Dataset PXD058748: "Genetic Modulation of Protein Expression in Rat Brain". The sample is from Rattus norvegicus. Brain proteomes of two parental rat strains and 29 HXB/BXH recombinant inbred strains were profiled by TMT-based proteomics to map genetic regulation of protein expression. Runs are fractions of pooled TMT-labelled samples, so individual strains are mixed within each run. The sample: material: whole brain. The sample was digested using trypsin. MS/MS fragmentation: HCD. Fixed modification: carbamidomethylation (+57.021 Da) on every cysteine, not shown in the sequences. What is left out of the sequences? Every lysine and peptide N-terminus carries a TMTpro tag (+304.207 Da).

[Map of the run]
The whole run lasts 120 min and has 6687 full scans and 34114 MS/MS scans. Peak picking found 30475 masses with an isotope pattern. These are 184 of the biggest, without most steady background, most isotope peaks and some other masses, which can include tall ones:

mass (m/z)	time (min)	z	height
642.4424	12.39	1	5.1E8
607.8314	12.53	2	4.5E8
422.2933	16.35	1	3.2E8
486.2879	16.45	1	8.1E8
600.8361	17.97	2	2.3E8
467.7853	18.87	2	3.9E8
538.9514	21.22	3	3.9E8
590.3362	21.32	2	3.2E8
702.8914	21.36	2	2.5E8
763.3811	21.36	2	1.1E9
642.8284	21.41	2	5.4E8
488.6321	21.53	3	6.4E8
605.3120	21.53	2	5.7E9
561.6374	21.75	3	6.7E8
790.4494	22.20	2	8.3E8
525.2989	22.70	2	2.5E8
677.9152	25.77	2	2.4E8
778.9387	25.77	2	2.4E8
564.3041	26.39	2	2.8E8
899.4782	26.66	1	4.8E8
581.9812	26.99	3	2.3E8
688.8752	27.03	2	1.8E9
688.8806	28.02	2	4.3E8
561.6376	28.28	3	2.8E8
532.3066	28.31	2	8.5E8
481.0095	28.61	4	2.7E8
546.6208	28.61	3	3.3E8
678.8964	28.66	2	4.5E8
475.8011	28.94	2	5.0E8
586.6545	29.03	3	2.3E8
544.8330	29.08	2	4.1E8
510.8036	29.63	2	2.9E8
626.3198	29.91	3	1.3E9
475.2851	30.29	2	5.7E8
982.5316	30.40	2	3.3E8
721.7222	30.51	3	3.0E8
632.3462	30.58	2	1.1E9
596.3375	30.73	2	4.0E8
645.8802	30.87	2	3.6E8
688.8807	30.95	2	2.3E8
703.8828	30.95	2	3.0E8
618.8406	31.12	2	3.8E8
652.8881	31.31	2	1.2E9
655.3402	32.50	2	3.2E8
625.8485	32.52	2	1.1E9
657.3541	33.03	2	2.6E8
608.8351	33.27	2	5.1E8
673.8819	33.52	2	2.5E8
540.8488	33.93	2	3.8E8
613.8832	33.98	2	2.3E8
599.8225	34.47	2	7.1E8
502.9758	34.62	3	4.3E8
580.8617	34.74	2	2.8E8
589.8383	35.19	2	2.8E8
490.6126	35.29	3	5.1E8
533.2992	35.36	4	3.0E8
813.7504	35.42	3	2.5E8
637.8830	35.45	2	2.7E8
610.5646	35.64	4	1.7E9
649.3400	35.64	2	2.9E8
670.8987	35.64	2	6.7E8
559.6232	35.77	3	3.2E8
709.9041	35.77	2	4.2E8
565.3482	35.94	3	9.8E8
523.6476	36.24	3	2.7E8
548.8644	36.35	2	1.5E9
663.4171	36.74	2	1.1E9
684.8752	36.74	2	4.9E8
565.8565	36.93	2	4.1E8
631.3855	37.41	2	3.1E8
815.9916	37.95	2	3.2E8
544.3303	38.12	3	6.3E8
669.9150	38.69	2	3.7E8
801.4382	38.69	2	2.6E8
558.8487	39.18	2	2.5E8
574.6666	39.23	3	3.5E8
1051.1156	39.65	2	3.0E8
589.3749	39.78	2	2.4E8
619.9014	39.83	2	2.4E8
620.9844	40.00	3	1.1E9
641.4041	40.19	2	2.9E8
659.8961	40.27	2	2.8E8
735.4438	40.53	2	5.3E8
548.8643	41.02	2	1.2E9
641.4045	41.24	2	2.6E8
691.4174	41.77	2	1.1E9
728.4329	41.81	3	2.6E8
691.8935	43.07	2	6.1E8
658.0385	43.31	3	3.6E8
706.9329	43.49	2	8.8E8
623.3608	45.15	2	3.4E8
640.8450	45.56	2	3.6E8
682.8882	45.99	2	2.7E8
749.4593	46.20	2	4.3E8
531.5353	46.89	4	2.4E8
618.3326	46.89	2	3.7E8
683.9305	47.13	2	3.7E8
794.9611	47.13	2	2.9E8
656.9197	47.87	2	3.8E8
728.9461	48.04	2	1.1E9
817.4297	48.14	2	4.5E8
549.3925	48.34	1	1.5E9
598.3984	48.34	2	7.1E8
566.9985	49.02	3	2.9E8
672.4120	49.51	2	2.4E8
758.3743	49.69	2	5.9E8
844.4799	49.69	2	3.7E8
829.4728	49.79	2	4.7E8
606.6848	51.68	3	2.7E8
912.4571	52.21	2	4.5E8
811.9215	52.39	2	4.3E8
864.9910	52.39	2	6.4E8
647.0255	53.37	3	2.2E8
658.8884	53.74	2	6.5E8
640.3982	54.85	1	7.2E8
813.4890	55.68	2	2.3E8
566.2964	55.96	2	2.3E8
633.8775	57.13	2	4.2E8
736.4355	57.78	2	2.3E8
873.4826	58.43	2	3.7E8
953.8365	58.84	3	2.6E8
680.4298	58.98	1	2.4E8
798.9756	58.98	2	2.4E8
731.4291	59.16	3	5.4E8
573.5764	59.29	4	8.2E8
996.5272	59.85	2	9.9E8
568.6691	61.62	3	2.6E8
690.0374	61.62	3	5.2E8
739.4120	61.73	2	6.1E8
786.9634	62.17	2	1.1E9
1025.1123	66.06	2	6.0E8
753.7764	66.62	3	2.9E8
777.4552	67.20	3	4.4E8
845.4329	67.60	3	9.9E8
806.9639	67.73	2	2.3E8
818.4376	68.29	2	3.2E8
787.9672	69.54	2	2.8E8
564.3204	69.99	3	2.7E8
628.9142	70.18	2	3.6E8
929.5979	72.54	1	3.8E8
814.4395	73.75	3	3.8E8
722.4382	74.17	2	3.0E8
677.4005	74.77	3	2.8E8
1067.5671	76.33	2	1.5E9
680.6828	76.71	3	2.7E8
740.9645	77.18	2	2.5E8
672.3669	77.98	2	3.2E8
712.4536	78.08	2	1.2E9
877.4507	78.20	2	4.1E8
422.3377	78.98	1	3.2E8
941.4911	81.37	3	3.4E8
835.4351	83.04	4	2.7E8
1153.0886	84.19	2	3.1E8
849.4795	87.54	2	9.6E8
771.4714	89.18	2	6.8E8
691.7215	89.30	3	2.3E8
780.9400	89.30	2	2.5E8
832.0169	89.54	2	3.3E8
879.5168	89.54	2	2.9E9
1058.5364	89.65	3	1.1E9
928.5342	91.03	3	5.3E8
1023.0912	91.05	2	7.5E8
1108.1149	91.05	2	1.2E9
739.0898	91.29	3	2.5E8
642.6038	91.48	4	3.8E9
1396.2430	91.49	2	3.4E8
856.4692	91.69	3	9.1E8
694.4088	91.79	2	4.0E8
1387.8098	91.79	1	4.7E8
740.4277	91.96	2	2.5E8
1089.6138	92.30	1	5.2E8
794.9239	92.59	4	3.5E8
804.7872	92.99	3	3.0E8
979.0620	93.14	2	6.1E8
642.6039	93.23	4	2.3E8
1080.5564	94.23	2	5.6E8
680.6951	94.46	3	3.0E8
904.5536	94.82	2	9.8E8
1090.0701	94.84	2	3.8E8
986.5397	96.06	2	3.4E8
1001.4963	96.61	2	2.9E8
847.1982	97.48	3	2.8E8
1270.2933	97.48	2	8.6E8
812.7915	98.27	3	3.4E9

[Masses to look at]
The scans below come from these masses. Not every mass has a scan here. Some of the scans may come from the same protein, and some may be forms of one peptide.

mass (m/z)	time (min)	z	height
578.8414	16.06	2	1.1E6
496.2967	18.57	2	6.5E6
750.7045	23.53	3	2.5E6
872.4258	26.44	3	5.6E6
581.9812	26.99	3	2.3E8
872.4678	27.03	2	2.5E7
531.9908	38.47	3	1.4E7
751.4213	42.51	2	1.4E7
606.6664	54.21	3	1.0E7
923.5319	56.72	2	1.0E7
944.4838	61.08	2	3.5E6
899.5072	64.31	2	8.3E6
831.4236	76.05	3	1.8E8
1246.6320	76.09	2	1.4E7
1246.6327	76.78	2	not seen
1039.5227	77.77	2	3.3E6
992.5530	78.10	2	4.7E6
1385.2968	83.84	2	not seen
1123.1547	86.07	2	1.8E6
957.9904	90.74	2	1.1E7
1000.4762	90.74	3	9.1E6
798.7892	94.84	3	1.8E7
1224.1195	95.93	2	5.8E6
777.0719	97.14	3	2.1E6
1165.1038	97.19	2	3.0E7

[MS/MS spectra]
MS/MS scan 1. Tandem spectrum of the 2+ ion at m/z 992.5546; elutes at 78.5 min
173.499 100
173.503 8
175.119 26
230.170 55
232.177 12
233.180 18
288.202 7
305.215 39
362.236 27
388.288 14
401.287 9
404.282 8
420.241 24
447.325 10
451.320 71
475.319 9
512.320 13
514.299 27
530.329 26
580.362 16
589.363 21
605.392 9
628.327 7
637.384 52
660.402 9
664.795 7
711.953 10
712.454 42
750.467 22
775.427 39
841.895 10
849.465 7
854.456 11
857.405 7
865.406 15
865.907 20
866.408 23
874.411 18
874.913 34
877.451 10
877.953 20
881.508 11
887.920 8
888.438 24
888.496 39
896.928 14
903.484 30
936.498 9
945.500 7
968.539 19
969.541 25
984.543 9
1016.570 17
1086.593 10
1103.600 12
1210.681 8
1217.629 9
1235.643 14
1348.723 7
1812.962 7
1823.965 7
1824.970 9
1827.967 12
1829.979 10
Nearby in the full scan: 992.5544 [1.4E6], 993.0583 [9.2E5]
Peptide call: GLNADQLSMLGEK, probability 99%
Source protein: Signal transducer and activator of transcription 1 (Stat1, A0A0G2JX93)
Fragment annotation:
y1	451.320
y3	637.384
whole tag	305.215
b5	775.427
b6	903.484
b1	362.236
y4	750.467
b3	589.363
y6	968.539
b7	1016.570
y2	580.362
b8	1103.600
y5	881.508
a2	447.325
b2	475.319
b4	660.402

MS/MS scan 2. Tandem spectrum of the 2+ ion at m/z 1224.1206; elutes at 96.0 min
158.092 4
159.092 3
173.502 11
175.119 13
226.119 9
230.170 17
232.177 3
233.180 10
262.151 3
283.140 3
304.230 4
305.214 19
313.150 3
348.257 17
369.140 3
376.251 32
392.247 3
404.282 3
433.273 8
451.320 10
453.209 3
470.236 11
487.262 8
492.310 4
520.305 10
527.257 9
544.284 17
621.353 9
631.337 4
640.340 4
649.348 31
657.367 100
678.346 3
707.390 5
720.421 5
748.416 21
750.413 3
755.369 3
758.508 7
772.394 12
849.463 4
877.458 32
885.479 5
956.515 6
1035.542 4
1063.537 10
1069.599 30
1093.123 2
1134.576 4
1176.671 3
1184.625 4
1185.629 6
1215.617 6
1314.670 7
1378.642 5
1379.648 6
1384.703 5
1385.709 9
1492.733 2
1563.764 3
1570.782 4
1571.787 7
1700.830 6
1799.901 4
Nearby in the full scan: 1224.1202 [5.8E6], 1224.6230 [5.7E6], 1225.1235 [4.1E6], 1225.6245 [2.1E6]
Peptide call: AGSEVEWAEDLALDLGPQSR, probability 99%
Source protein: C2CD2-like (C2cd2l, F7EUW3)
Fragment annotation:
y6	657.367
b6	877.458
b1	376.251
b4	649.348
y10	1069.599
b5	748.416
whole tag	305.214
a1	348.257
y5	544.284
y1	175.119
y7	772.394
y4-NH3	470.236
b3	520.305
b7	1063.537
int(PQ)	226.119
a4	621.353
y5-NH3	527.257
b2	433.273
y4	487.262
precursor-NH3²⁺	1215.617
b10 13C	1379.648
y9	956.515
y11 13C	1185.629
y8	885.479
b10	1378.642
a5	720.421
y13	1384.703
a7	1035.542
y1-NH3	158.092
y6-NH3	640.340
b8	1134.576
y11	1184.625
a6	849.463
b4-H2O	631.337
a3	492.310
y14	1570.782
int(PQS)	313.150
imm W	159.092
y2	262.151
int(GPQ)	283.140
y7-NH3	755.369

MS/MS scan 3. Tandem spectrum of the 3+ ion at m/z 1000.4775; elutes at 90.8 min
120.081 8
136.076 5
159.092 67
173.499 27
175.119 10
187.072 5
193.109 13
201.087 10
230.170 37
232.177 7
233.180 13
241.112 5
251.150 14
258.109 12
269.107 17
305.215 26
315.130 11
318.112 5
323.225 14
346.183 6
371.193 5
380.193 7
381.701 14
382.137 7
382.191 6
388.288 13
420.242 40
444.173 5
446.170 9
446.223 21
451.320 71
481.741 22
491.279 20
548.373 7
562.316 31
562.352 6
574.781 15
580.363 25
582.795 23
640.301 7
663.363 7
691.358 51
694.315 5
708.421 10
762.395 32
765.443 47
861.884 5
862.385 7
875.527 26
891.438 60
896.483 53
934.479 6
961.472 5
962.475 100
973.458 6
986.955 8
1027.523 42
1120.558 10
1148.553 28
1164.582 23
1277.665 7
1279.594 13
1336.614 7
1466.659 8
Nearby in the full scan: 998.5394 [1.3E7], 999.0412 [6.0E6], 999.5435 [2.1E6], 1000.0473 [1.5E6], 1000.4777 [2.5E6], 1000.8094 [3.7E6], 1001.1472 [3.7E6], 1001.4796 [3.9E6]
Peptide call: DAAEAEAWMGEQELHMMGQEK, probability 99%
Source protein: Spectrin beta chain, non-erythrocytic 2 (Sptbn2, Q9QWN8)
Fragment annotation:
b7	962.475
y1	451.320
imm W	159.092
b6	891.438
y5	896.483
b4	691.358
y4	765.443
y6	1027.523
b1	420.242
b5	762.395
b3	562.316
b8	1148.553
whole tag	305.215
y2	580.363
y7	1164.582
y7²⁺	582.795
b2	491.279
int(HM)	269.107
int(LH)	251.150
b9	1279.594
int(EQ)	258.109
int(GEQ)	315.130
int(AE)	201.087
a8	1120.558
y3	708.421
int(MGEQ)	446.170
b15²⁺	986.955
b10	1336.614
y8	1277.665
int(ELH)	380.193
a4	663.363
a7	934.479
y2-H2O	562.352
int(LHM)	382.191
int(HM-CO)	241.112
int(GEQE)	444.173
int(MGE)	318.112
int(GE)	187.072
int(QEL)	371.193

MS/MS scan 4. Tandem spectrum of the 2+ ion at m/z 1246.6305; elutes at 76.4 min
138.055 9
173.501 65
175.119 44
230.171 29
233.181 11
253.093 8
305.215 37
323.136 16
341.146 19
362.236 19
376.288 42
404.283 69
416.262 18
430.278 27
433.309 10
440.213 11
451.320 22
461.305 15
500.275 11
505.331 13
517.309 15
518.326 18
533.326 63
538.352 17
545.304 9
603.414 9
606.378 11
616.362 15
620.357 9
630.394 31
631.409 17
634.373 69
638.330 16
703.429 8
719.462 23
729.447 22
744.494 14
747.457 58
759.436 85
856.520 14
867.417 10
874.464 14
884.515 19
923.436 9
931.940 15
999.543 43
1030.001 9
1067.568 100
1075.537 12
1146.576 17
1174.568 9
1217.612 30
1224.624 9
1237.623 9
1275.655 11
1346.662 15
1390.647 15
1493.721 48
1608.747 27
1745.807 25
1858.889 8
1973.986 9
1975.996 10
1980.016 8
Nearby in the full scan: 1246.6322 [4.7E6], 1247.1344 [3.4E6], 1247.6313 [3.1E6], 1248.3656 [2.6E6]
Peptide call: VETLHDFEAANSDELTLQR, probability 99%
Source protein: Amphiphysin (Amph, O08838)
Fragment annotation:
y6	759.436
b1	404.283
b3	634.373
b2	533.326
b4	747.457
y13	1493.721
y1	175.119
b6	999.543
a1	376.288
whole tag	305.215
y5	630.394
y11	1217.612
y14	1608.747
y15	1745.807
a4	719.462
b4-H2O	729.447
b5	884.515
y3	416.262
y10	1146.576
b14²⁺	931.940
y12	1346.662
b3-H2O	616.362
y4	517.309
a5	856.520
y7	874.464
a2	505.331
y9	1075.537
b8	1275.655
a3	606.378
b13²⁺	867.417
b14-NH3²⁺	923.436
precursor-H2O²⁺	1237.623
b16-H2O²⁺	1030.001
int(HD)	253.093
y16	1858.889

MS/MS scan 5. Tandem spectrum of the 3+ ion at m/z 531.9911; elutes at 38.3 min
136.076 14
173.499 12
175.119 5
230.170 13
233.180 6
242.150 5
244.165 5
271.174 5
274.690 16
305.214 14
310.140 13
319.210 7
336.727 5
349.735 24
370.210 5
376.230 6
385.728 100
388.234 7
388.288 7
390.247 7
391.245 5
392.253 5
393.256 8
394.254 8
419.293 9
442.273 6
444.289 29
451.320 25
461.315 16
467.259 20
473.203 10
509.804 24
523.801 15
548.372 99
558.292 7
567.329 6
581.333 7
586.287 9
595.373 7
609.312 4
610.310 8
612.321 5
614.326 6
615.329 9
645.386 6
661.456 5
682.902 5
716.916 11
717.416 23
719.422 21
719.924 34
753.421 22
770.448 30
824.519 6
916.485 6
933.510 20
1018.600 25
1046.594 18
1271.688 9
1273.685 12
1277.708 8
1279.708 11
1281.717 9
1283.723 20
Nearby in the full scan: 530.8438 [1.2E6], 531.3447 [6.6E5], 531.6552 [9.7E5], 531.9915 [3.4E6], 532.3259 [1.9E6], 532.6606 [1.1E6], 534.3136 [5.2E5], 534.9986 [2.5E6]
Peptide call: RPPDYIPK, probability 99%
Source protein: Afadin (Afdn, O35889)
Fragment annotation:
b4²⁺	385.728
y2	548.372
b4	770.448
a6	1018.600
y1	451.320
b4-NH3	753.421
b5²⁺	467.259
b5	933.510
b6	1046.594
y2²⁺	274.690
b1	461.315
b6²⁺	523.801
whole tag	305.214
imm Y	136.076
int(PPD)	310.140
int(PPDY)	473.203
int(PPDYI)	586.287
b3-H2O²⁺	319.210
y7²⁺	567.329
b5-NH3	916.485
y4	824.519
b2-NH3²⁺	271.174
y3	661.456

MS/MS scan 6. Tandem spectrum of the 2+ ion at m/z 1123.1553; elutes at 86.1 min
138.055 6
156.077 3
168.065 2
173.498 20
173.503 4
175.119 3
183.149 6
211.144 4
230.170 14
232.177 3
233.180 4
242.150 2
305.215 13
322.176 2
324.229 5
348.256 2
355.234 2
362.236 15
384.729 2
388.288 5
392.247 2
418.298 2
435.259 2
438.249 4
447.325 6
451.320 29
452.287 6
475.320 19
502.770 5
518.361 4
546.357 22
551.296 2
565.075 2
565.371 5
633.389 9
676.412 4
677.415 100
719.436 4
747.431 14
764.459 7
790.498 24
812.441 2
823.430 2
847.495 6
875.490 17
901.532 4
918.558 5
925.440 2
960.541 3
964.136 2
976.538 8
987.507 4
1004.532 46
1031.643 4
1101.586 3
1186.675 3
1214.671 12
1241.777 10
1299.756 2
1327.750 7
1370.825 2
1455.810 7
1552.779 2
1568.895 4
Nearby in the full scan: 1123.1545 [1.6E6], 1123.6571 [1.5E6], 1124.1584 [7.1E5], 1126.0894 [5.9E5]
Peptide call: GLASNQEPLLQLPEK, probability 99%
Source protein: Transforming, acidic coiled-coil containing protein 2 (Tacc2, A0A0G2K598)
Fragment annotation:
y3	677.415
b7	1004.532
y1	451.320
y4	790.498
b3	546.357
b2	475.320
b6	875.490
b1	362.236
b5	747.431
whole tag	305.215
b9	1214.671
y8	1241.777
b4	633.389
a7	976.538
b10	1327.750
b11	1455.810
int(PLLQ)	452.287
int(PL-CO)	183.149
a2	447.325
a6	847.495
y5	918.558
int(PLLQL)	565.371
int(PLL)	324.229
int(PL)	211.144
y5-NH3	901.532
a5	719.436
y6	1031.643
b12	1568.895
b7-NH3	987.507
a3	518.361
b8	1101.586
a9	1186.675
int(LQ)	242.150
a10	1299.756
int(LLQ)	355.234
y9	1370.825

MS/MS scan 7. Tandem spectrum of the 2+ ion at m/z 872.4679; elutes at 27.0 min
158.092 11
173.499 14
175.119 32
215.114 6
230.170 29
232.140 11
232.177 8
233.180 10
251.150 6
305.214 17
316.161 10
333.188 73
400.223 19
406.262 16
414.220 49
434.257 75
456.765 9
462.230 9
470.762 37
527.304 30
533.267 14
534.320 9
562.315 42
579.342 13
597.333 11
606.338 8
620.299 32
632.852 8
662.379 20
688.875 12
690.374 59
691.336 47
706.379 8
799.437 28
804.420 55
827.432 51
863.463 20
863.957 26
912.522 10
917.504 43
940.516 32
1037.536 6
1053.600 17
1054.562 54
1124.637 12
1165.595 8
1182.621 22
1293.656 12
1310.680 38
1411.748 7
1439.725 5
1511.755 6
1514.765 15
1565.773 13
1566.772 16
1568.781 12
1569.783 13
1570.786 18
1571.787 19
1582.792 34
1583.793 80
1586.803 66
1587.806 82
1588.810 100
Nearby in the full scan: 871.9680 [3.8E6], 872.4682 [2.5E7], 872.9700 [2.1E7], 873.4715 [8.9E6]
Peptide call: EQQHLLASAETGR, probability 99%
Source protein: Spectrin beta chain, non-erythrocytic 2 (Sptbn2, Q9QWN8)
Fragment annotation:
b1	434.257
y3	333.188
b3	690.374
y8	804.420
y10	1054.562
b4	827.432
y7	691.336
y9	917.504
b2	562.315
y12	1310.680
y1	175.119
b5	940.516
y6	620.299
b6²⁺	527.304
a4	799.437
precursor-NH3²⁺	863.957
y11	1182.621
a3	662.379
precursor-H2O²⁺	863.463
whole tag	305.214
b6	1053.600
a1	406.262
y5	533.267
b7	1124.637
y12-NH3	1293.656
y1-NH3	158.092
y2	232.140
b8-H2O²⁺	597.333
a5	912.522
y3-NH3	316.161
a2	534.320
y4	462.230
b10²⁺	706.379
b9-H2O²⁺	632.852
b8²⁺	606.338
y11-NH3	1165.595
b10	1411.748
int(HL)	251.150
y2-NH3	215.114
y10-NH3	1037.536

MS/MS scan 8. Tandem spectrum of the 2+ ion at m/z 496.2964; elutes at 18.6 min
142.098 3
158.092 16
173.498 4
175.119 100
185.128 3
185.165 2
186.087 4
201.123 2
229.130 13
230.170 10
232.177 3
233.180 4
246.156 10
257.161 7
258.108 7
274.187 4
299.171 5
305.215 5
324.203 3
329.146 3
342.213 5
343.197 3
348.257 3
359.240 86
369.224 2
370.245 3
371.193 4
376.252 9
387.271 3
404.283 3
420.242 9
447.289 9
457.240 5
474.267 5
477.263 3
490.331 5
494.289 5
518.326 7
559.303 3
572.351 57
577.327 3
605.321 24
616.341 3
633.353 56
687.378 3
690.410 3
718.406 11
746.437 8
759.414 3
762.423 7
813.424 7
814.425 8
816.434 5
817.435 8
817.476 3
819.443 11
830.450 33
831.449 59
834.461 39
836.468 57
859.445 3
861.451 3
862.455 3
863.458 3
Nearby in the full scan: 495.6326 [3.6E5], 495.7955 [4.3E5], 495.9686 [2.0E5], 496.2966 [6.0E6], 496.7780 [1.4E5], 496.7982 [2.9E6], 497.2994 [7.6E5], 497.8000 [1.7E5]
Peptide call: AAADIAR, probability 99%
Source protein: Septin (Septin6, A0A8I6AA08)
Fragment annotation:
y1	175.119
y3	359.240
b4	633.353
y1-NH3	158.092
y2-NH3	229.130
y2	246.156
b1	376.252
b2	447.289
b5	746.437
int(AAD)	258.108
b3	518.326
whole tag	305.215
y3-NH3	342.213
a3	490.331
y4-NH3	457.240
y4	474.267
int(AADI)	371.193
int(IA)	185.128
b6	817.476
y6	616.341
a1	348.257

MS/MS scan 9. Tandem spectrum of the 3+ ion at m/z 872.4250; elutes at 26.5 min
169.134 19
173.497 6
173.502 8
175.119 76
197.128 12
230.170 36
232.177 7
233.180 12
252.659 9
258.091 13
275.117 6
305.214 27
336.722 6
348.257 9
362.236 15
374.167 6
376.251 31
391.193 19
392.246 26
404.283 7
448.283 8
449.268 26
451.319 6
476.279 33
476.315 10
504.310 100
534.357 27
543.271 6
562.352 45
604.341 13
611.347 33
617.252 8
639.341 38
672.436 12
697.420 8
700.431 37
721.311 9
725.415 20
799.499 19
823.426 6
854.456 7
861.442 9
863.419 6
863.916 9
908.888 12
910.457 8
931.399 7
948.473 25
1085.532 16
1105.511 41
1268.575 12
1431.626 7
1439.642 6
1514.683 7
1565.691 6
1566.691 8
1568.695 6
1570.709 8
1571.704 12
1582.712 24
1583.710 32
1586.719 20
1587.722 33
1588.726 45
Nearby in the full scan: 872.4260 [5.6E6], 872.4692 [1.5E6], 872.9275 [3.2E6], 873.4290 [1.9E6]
Peptide call: AQPVVPCQGCEHSQESTQLR, probability 99%
Source protein: Kinesin-like protein (Kifc3, A0A8I5ZSI9)
Fragment annotation:
b2	504.310
y1	175.119
b4	700.431
b1	376.251
whole tag	305.214
y8	948.473
b5	799.499
y9	1085.532
y5	604.341
a4	672.436
y15²⁺	908.888
a2	476.315
a1	348.257
y7	861.442
y12	1431.626
y9²⁺	543.271

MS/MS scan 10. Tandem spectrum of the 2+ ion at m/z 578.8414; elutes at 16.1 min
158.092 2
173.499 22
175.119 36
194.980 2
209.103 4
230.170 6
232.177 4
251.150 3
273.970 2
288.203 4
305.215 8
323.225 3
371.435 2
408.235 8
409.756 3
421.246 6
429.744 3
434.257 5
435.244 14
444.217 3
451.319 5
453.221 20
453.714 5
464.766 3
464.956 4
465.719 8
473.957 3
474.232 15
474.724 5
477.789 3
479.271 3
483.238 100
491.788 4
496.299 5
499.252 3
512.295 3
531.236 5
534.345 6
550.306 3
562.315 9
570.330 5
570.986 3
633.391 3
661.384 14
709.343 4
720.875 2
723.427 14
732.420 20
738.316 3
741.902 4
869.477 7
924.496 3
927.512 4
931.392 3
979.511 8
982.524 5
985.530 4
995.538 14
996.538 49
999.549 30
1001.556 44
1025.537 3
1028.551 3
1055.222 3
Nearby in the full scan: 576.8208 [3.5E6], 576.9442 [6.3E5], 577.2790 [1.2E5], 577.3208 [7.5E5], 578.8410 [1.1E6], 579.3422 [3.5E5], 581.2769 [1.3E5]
Peptide call: EQVAHIR, probability 98%
Source protein: non-specific serine/threonine protein kinase (Stk38l, A0ABK0LVI7)
Fragment annotation:
y1	175.119
b4	732.420
b5²⁺	435.244
y6	723.427
b3	661.384
b2	562.315
y3-NH3	408.235
whole tag	305.215
b5	869.477
y4	496.299
b1	434.257
precursor-NH3²⁺	570.330
y2	288.203
b6²⁺	491.788
y4-NH3	479.271
a3	633.391
y1-NH3	158.092

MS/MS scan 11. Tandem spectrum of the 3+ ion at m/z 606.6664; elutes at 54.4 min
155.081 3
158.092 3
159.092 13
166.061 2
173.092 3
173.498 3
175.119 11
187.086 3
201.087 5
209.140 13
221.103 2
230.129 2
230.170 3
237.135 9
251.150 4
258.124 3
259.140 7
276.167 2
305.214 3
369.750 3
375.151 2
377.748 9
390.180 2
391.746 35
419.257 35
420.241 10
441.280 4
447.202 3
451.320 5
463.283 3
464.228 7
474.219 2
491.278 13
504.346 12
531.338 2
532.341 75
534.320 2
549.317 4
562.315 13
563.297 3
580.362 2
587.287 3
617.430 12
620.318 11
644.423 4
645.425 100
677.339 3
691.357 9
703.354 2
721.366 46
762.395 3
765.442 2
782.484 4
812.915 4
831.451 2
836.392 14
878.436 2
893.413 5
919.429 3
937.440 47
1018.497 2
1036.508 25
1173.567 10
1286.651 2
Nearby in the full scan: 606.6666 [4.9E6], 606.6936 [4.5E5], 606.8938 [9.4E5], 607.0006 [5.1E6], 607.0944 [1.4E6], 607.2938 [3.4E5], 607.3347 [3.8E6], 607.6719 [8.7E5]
Peptide call: NLLHVTDTGVGMTR, probability 99%
Source protein: Endoplasmin (Hsp90b1, Q66HD0)
Fragment annotation:
b3	645.425
b2	532.341
y9	937.440
y7	721.366
b4²⁺	391.746
b1	419.257
y10	1036.508
y8	836.392
int(HV-CO)	209.140
a3	617.430
a2	504.346
y6	620.318
y1	175.119
y11	1173.567
int(HV)	237.135
y4	464.228
y2-NH3	259.140
b4	782.484
b5²⁺	441.280
int(LH)	251.150
b7²⁺	549.317
y9-H2O	919.429
y4-NH3	447.202
whole tag	305.214
y5	563.297
y1-NH3	158.092
y11²⁺	587.287
y7-H2O	703.354
y10-H2O	1018.497
int(TDTG)	375.151
y3-NH3	390.180
y12	1286.651
y2	276.167

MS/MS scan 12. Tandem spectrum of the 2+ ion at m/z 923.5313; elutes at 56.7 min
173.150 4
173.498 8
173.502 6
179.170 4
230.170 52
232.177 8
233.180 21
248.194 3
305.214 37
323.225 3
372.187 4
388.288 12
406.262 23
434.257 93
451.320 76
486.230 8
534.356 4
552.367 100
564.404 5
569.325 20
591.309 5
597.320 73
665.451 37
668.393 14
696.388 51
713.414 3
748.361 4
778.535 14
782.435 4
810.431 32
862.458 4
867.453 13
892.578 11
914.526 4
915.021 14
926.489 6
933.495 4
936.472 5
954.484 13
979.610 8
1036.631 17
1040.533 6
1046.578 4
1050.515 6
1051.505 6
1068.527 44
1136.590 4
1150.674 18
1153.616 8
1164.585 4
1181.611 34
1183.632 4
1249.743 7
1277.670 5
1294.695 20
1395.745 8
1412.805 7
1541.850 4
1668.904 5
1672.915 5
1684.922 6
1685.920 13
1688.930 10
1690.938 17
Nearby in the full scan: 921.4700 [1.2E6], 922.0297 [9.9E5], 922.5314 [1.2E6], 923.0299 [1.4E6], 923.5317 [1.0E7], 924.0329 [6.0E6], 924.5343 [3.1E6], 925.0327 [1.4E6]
Peptide call: EYVNGSNLITK, probability 99%
Source protein: SLIT-ROBO Rho GTPase activating protein 3 (Srgap3, A0A8I6GHT9)
Fragment annotation:
y2	552.367
b1	434.257
y1	451.320
b2	597.320
b3	696.388
b7	1068.527
y3	665.451
whole tag	305.214
b8	1181.611
b4	810.431
a1	406.262
b9	1294.695
a2	569.325
y8	1150.674
y7	1036.631
a3	668.393
precursor-NH3²⁺	915.021
y4	778.535
b5	867.453
b6	954.484
y5	892.578
b10	1395.745
y6	979.610
a8	1153.616
y10	1412.805
y9	1249.743
a7	1040.533
b7-H2O	1050.515
b7-NH3	1051.505
a6	926.489
b6-H2O	936.472
b9-NH3	1277.670
a4	782.435
b8-NH3	1164.585
int(GSNL)	372.187
precursor-H2O²⁺	914.526
y2-H2O	534.356
Further peaks fit a co-eluting peptide: GSGNLEAIHVIK, charge 2, m/z 923.55; its peaks: y2 564.404, b6 862.458, b7 933.495, b8 1046.578, b9 1183.632

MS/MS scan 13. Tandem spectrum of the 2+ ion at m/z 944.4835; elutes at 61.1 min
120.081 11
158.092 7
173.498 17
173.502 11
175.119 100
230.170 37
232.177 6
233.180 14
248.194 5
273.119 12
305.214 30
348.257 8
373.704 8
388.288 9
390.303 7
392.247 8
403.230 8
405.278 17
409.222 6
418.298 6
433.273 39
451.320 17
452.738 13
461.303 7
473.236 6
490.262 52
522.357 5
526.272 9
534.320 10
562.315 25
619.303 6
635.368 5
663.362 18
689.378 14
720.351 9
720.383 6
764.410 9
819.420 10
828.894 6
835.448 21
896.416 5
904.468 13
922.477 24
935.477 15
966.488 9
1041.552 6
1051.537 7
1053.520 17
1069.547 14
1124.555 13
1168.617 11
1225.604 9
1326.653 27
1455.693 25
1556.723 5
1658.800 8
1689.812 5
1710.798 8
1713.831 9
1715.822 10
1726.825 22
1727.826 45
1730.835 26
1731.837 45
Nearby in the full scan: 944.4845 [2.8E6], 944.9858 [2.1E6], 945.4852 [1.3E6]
Peptide call: QETTASFVTESLDR, probability 99%
Source protein: A-kinase anchor protein 10, mitochondrial (Akap10, A0A8I6ABZ8)
Fragment annotation:
y1	175.119
y4	490.262
b1	433.273
whole tag	305.214
y12	1326.653
y13	1455.693
b2	562.315
b6	922.477
b5	835.448
b3	663.362
a1	405.278
y9	1053.520
precursor-H2O²⁺	935.477
b7	1069.547
y10	1124.555
b6-H2O	904.468
y2-NH3	273.119
b8	1168.617
imm F	120.081
y7	819.420
a2	534.320
b4	764.410
y6	720.351
y8	966.488
y11	1225.604
y3	403.230
b7-H2O	1051.537
y1-NH3	158.092
y5	619.303
y4-NH3	473.236
a7	1041.552
a3	635.368

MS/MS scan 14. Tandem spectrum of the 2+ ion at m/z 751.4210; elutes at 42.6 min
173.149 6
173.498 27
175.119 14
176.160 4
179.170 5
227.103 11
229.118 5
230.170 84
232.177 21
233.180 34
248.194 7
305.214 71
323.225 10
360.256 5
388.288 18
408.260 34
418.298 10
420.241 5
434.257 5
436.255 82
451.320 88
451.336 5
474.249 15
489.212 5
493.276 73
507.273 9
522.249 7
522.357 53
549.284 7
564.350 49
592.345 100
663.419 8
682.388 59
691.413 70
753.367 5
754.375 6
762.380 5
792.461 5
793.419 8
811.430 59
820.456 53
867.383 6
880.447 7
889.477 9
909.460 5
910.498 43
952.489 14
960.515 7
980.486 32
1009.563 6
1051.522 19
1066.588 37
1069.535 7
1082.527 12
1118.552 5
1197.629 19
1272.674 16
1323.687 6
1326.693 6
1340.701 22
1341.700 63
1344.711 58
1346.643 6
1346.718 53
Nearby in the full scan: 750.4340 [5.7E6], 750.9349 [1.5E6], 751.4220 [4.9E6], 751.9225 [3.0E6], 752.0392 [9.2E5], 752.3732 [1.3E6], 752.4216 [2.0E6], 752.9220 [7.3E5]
Peptide call: MGVVECAK, probability 99%
Source protein: Proliferation-associated protein 2G4 (Pa2g4, Q6AYD3)
Fragment annotation:
b3	592.345
y1	451.320
b1	436.255
b2	493.276
whole tag	305.214
b4	691.413
y4	811.430
y3	682.388
y2	522.357
b5	820.456
a3	564.350
y5	910.498
y7	1066.588
a1	408.260
b6	980.486
b7	1051.522
a6	952.489
a4	663.419
y4-H2O	793.419
y6	1009.563
int(VE)	229.118
a5	792.461

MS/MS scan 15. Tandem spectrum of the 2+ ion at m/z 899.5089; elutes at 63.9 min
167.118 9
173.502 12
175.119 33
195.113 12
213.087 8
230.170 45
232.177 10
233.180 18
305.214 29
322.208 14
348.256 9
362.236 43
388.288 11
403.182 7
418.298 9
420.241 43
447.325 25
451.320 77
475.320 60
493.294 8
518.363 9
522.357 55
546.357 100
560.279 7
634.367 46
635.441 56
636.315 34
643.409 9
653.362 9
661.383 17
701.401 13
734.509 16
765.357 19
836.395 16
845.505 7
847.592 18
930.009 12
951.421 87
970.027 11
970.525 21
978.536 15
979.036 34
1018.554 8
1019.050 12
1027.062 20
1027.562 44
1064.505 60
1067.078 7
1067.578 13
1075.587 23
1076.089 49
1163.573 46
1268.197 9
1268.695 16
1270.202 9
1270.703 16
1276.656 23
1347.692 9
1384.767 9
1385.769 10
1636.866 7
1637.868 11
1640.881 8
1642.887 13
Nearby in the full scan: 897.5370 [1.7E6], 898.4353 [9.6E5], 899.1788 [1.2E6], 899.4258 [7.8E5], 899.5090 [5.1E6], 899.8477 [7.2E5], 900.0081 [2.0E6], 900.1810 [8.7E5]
Peptide call: DTDEADLVLAK, probability 99%
Source protein: Cbx5 protein (Cbx5, B2RYU7)
Fragment annotation:
b6	951.421
y1	451.320
b7	1064.505
y3	635.441
y2	522.357
b8	1163.573
b1	420.241
b3	636.315
whole tag	305.214
b9	1276.656
b4	765.357
y5	847.592
y4	734.509
b5	836.395
b10	1347.692
a2	493.294

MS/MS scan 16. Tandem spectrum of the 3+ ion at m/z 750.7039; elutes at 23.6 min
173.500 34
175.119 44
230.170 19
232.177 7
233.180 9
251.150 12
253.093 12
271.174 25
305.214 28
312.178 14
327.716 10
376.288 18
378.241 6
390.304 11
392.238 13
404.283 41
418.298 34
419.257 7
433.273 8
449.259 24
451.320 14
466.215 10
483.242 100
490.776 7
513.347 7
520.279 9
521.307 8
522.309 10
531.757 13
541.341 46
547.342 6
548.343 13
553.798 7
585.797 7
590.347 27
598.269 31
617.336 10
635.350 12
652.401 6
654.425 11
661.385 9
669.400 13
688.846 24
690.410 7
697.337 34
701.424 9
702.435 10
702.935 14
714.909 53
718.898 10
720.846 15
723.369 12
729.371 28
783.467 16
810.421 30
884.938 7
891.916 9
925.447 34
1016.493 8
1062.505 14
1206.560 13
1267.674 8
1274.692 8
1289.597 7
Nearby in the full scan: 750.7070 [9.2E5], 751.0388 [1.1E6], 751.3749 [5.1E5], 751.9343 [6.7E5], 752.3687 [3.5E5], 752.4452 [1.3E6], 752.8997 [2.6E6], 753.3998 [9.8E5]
Peptide call: VHLENM(ox)GSHDIVDGNHR, probability 99%
Source protein: Spectrin beta chain, non-erythrocytic 2 (Sptbn2, Q9QWN8)
Fragment annotation:
y4	483.242
b2	541.341
y1	175.119
b1	404.283
y8	925.447
y6	697.337
y5	598.269
y7	810.421
whole tag	305.214
precursor-CH4SO³⁺	729.371
b2²⁺	271.174
b5²⁺	449.259
a1	376.288
b4	783.467
b10²⁺	720.846
y9	1062.505
y2	312.178
b4²⁺	392.238
y9²⁺	531.757
y11	1206.560
int(HD)	253.093
int(HL)	251.150
b3	654.425
b3²⁺	327.716
y4-NH3	466.215
a2	513.347
b8-H2O²⁺	585.797
y12-CH4SO	1289.597

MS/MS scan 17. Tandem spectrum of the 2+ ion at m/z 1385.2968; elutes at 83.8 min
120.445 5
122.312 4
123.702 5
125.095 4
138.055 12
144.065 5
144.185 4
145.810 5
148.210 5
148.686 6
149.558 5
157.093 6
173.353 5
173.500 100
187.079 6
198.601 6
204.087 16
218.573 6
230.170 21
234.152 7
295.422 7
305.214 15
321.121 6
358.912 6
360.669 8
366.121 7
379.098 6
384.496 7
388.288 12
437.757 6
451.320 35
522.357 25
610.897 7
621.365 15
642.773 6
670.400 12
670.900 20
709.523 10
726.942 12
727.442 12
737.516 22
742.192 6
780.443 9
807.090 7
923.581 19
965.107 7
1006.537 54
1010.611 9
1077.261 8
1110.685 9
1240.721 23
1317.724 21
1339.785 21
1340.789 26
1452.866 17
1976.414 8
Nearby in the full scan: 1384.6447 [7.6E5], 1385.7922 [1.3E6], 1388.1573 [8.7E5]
Peptide call: KGESVMVLPTLPEEEAK, probability 99%
Source protein: Peroxiredoxin-6 (Prdx6, O35244)
Fragment annotation:
y6	1006.537
y1	451.320
b7 13C	1340.789
y2	522.357
b6	1240.721
b1	737.516
y9	1317.724
b7	1339.785
b3	923.581
b8	1452.866
whole tag	305.214
b8²⁺ 13C	727.442
b8²⁺	726.942
a1	709.523
b4	1010.611
y4	780.443

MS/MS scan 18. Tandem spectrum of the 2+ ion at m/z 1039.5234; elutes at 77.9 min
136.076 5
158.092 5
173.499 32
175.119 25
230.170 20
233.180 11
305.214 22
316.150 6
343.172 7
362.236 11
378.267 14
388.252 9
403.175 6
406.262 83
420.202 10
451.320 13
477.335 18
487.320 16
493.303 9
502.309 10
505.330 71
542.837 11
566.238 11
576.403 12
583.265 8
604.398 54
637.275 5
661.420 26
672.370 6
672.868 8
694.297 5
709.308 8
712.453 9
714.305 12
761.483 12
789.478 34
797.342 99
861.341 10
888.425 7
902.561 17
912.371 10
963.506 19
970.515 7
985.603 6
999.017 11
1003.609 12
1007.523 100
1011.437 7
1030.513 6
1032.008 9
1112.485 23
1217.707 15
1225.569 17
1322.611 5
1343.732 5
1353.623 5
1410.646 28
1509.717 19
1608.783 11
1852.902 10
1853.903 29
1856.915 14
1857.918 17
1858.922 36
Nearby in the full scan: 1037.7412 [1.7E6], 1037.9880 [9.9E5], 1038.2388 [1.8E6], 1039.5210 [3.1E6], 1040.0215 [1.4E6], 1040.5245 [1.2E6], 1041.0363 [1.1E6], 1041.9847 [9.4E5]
Peptide call: TVVGQITVDM(ox)MYGGMR, probability 95% or TVVGQITVDMM(ox)YGGMR, probability 5%
The fragments leave the site open.
Source protein: Citrate synthase, mitochondrial (Cs, Q8VHF5)
Fragment annotation, taking the likeliest candidate:
precursor-CH4SO²⁺	1007.523
y7-CH4SO	797.342
b1	406.262
b2	505.330
b3	604.398
b5	789.478
y13-CH4SO	1410.646
b4	661.420
y1	175.119
y10-CH4SO	1112.485
whole tag	305.214
y14-CH4SO	1509.717
a2	477.335
b6	902.561
y11-CH4SO	1225.569
b2-H2O	487.320
b9	1217.707
a1	378.267
y6	714.305
b7	1003.609
a3	576.403
a5	761.483
y15-CH4SO	1608.783
y5-NH3	566.238
y4	420.202
y8-CH4SO	912.371
y7	861.341
y5	583.265
y9-CH4SO	1011.437
precursor-H2O²⁺	1030.513
y4-NH3	403.175
b7-H2O	985.603
int(TVD)	316.150
y12-CH4SO	1353.623
imm Y	136.076
y1-NH3	158.092

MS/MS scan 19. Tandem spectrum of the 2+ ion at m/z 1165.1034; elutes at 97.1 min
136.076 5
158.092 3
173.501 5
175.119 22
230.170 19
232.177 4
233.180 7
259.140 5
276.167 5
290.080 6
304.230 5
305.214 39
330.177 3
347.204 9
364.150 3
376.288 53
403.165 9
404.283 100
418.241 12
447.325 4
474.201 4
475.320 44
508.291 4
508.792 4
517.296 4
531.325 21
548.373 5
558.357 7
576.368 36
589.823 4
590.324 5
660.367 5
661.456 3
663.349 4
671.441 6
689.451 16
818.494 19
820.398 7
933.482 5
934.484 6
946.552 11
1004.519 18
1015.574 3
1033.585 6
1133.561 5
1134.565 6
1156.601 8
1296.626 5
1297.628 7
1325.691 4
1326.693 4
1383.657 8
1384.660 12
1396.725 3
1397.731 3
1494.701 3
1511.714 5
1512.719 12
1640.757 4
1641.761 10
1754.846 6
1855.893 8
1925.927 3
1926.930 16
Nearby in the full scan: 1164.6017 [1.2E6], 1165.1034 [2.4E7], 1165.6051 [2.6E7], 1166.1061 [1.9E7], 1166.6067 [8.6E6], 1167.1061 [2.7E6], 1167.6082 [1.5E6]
Peptide call: VATLEQSYEALCELAATR, probability 99%
Source protein: Spectrin beta chain, non-erythrocytic 2 (Sptbn2, Q9QWN8)
Fragment annotation:
b1	404.283
a1	376.288
b2	475.320
whole tag	305.214
b3	576.368
y1	175.119
y5	531.325
b5	818.494
y9	1004.519
b4	689.451
y12 13C	1384.660
y4	418.241
b6	946.552
y3	347.204
int(LCE)	403.165
precursor-NH3²⁺	1156.601
y12	1383.657
b3-H2O	558.357
y11 13C	1297.628
y7	820.398
b4-H2O	671.441
y10 13C	1134.565
int(CE)	290.080
b7	1033.585
y2	276.167
y6	660.367
y11	1296.626
y10	1133.561
y2-NH3	259.140
y13	1511.714
a3	548.373
imm Y	136.076
y8	933.482
b9 13C	1326.693
y14	1640.757
int(EALC)	474.201
b9	1325.691
a2	447.325
a4	661.456
y3-NH3	330.177
y1-NH3	158.092
b7-H2O	1015.574
y13-NH3	1494.701
b10 13C	1397.731
y17	1925.927
b10	1396.725
int(YEA)	364.150

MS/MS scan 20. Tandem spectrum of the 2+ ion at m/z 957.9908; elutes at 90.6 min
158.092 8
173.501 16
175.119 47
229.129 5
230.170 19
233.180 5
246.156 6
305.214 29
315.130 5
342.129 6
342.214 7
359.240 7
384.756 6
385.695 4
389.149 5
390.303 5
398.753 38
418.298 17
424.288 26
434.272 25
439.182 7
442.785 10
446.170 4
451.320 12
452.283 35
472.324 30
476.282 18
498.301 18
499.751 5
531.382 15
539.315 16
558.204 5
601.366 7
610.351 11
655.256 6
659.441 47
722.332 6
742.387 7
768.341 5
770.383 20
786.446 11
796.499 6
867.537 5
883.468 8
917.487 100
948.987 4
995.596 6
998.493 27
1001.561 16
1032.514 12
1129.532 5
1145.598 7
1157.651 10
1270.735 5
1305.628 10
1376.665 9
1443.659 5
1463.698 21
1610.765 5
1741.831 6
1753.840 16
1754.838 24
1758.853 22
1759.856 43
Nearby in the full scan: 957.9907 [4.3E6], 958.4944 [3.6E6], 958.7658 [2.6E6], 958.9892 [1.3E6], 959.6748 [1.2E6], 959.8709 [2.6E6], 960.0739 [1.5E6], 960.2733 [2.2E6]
Peptide call: FSACIDMGQELLAR, probability 99%
Source protein: Spectrin beta chain, non-erythrocytic 2 (Sptbn2, Q9QWN8)
Fragment annotation:
y8	917.487
y1	175.119
b1	452.283
y4	472.324
whole tag	305.214
b6	998.493
a1	424.288
y13	1463.698
b4	770.383
b2	539.315
y9	1032.514
b3	610.351
y7	786.446
y11	1305.628
y12	1376.665
b5	883.468
y1-NH3	158.092
y10	1145.598
y5	601.366
a4	742.387
y3-NH3	342.214
y3	359.240
y2	246.156
int(CID)	389.149
int(GQE)	315.130
b7	1129.532
b10	1443.659
y2-NH3	229.129
int(MGQE)	446.170
precursor-H2O²⁺	948.987

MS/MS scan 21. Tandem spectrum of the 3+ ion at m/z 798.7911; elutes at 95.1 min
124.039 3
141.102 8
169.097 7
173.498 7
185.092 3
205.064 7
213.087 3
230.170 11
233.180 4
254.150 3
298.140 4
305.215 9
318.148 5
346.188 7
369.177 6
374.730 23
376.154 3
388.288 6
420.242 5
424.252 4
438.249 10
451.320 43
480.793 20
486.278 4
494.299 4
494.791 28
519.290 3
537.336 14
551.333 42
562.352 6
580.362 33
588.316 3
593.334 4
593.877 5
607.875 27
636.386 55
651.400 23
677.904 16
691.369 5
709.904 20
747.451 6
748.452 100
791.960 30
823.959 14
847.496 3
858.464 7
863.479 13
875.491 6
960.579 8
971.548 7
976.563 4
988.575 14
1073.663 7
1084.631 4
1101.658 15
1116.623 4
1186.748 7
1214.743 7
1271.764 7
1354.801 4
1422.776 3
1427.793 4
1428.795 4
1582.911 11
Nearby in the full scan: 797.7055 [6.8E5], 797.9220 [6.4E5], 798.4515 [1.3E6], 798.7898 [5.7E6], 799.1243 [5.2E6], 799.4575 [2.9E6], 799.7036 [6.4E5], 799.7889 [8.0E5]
Peptide call: DRDLAILLGM(ox)LDPAEK, probability 99%
Source protein: Peroxiredoxin-6 (Prdx6, O35244)
Fragment annotation:
y4	748.452
b9²⁺	636.386
y1	451.320
b7²⁺	551.333
y2	580.362
b6²⁺	494.791
b8²⁺	607.875
y3	651.400
y4²⁺	374.730
b10²⁺	709.904
b7	1101.658
b12²⁺	823.959
b6	988.575
y5	863.479
b12-CH4SO	1582.911
b5²⁺	438.249
whole tag	305.215
int(PA-CO)	141.102
a6	960.579
a7	1073.663
b9	1271.764
b8	1214.743
b5-NH3	858.464
int(GM(ox))	205.064
b6-NH3	971.548
int(PA)	169.097
b3²⁺	346.188
a8	1186.748
b5	875.491
y2-H2O	562.352
b3	691.369
int(LGM(ox))	318.148
b1	420.242
y6	976.563
b7-NH3	1084.631
b10-CH4SO	1354.801
y8-CH4SO	1116.623
int(PAE)	298.140
b6-NH3²⁺	486.278
int(DP)	213.087
int(M(ox)LD)	376.154
a5	847.496
int(DP-CO)	185.092

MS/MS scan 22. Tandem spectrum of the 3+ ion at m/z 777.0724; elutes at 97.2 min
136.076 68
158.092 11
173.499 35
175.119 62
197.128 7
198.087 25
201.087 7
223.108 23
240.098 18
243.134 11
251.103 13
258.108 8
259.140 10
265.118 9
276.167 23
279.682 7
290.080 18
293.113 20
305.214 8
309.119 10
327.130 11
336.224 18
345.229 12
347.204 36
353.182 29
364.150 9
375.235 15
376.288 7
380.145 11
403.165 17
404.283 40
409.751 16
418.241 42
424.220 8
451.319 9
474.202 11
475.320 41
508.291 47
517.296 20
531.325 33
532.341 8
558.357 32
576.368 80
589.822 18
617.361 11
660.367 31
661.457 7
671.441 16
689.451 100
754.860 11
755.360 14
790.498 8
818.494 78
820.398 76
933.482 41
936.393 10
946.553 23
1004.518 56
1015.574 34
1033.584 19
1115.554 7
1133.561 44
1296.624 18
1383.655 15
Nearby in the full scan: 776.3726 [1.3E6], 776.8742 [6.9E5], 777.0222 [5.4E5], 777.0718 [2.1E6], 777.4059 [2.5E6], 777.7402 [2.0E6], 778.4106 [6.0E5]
Same neutral mass as scan 19, in a different charge state and at about the same time. The peaks in common include scan 19's y5, y6, y7, y8, y9, y10, y11 and y12.
Peptide call: VATLEQSYEALCELAATR, probability 99%
Source protein: Spectrin beta chain, non-erythrocytic 2 (Sptbn2, Q9QWN8)
Fragment annotation:
b4	689.451
b3	576.368
b5	818.494
y7	820.398
imm Y	136.076
y1	175.119
y9	1004.518
y10	1133.561
y4	418.241
b2	475.320
y8	933.482
b1	404.283
y3	347.204
b7-H2O	1015.574
y5	531.325
b3-H2O	558.357
y6	660.367
b6	946.553
int(SY-CO)	223.108
y2	276.167
int(YE)	293.113
b7	1033.584
int(CE)	290.080
int(EQ-H2O)	240.098
y11	1296.624
int(LCE)	403.165
b4-H2O	671.441
y12	1383.655
int(SY)	251.103
int(LE)	243.134
y1-NH3	158.092
int(SYE)	380.145
int(EALC)	474.202
y2-NH3	259.140
int(YEA)	364.150
int(YE-CO)	265.118
int(EQ)	258.108
a5	790.498
whole tag	305.214
y10-H2O	1115.554
a1	376.288
int(EA)	201.087
a4	661.457

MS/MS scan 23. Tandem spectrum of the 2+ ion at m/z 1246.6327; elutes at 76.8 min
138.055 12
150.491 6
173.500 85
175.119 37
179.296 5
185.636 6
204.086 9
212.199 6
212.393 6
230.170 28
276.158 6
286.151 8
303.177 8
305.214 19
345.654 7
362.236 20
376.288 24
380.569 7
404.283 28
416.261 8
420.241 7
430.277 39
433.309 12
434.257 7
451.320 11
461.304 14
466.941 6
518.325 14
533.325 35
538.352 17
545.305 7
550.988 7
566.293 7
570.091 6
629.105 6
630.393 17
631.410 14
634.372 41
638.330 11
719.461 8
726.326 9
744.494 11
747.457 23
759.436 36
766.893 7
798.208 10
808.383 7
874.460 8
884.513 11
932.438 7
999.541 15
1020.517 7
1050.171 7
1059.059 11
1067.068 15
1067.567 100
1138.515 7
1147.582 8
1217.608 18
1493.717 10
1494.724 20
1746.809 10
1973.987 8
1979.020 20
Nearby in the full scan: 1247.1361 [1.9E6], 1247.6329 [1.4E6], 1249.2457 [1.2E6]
Same precursor as scan 4 and at about the same time. Recurring here: scan 4's b6, y1, y3, y5, y6, y7, y11 and y13.
Peptide call: VETLHDFEAANSDELTLQR, probability 99%
Source protein: Amphiphysin (Amph, O08838)
Fragment annotation:
b3	634.372
y1	175.119
y6	759.436
b2	533.325
b1	404.283
a1	376.288
b4	747.457
whole tag	305.214
y11	1217.608
y5	630.393
b6	999.541
b5	884.513
y13	1493.717
y2-NH3	286.151
y3	416.261
a4	719.461
y7	874.460
y2	303.177

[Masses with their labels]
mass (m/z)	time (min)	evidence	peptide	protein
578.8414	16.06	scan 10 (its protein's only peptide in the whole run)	EQVAHIR	Stk38l (rests on one peptide)
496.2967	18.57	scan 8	AAADIAR	Septin6
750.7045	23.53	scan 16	VHLENM(ox)GSHDIVDGNHR	Sptbn2
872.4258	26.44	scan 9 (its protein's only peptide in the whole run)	AQPVVPCQGCEHSQESTQLR	Kifc3 (rests on one peptide)
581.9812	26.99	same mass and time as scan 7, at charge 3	EQQHLLASAETGR	Sptbn2
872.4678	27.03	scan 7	EQQHLLASAETGR	Sptbn2
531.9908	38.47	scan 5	RPPDYIPK	Afdn
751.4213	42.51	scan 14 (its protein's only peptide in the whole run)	MGVVECAK	Pa2g4 (rests on one peptide)
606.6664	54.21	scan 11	NLLHVTDTGVGMTR	Hsp90b1
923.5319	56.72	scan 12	EYVNGSNLITK	Srgap3
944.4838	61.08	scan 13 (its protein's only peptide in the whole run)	QETTASFVTESLDR	Akap10 (rests on one peptide)
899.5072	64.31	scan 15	DTDEADLVLAK	Cbx5
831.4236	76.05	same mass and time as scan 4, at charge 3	VETLHDFEAANSDELTLQR	Amph
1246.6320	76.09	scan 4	VETLHDFEAANSDELTLQR	Amph
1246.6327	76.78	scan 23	VETLHDFEAANSDELTLQR	Amph
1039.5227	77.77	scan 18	TVVGQITVDM(ox)MYGGMR (site uncertain)	Cs
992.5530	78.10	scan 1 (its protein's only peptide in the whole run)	GLNADQLSMLGEK	Stat1 (rests on one peptide)
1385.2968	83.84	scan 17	KGESVMVLPTLPEEEAK	Prdx6
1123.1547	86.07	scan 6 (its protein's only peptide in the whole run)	GLASNQEPLLQLPEK	Tacc2 (rests on one peptide)
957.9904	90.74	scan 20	FSACIDMGQELLAR	Sptbn2
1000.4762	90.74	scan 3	DAAEAEAWMGEQELHMMGQEK	Sptbn2
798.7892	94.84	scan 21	DRDLAILLGM(ox)LDPAEK	Prdx6
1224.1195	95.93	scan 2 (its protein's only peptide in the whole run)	AGSEVEWAEDLALDLGPQSR	C2cd2l (rests on one peptide)
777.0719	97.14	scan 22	VATLEQSYEALCELAATR	Sptbn2
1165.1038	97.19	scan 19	VATLEQSYEALCELAATR	Sptbn2

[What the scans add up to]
- Scans 3, 7, 16, 19, 20 and 22: 5 peptides of Spectrin beta chain, non-erythrocytic 2 (Sptbn2, Q9QWN8). These scans cover residues 131-147, 616-633, 659-671, 1596-1616 and 1963-1976 of its 2388 residues.
- Scans 17 and 21: 2 peptides of Peroxiredoxin-6 (Prdx6, O35244). These scans cover residues 107-122 and 183-199 of its 224 residues.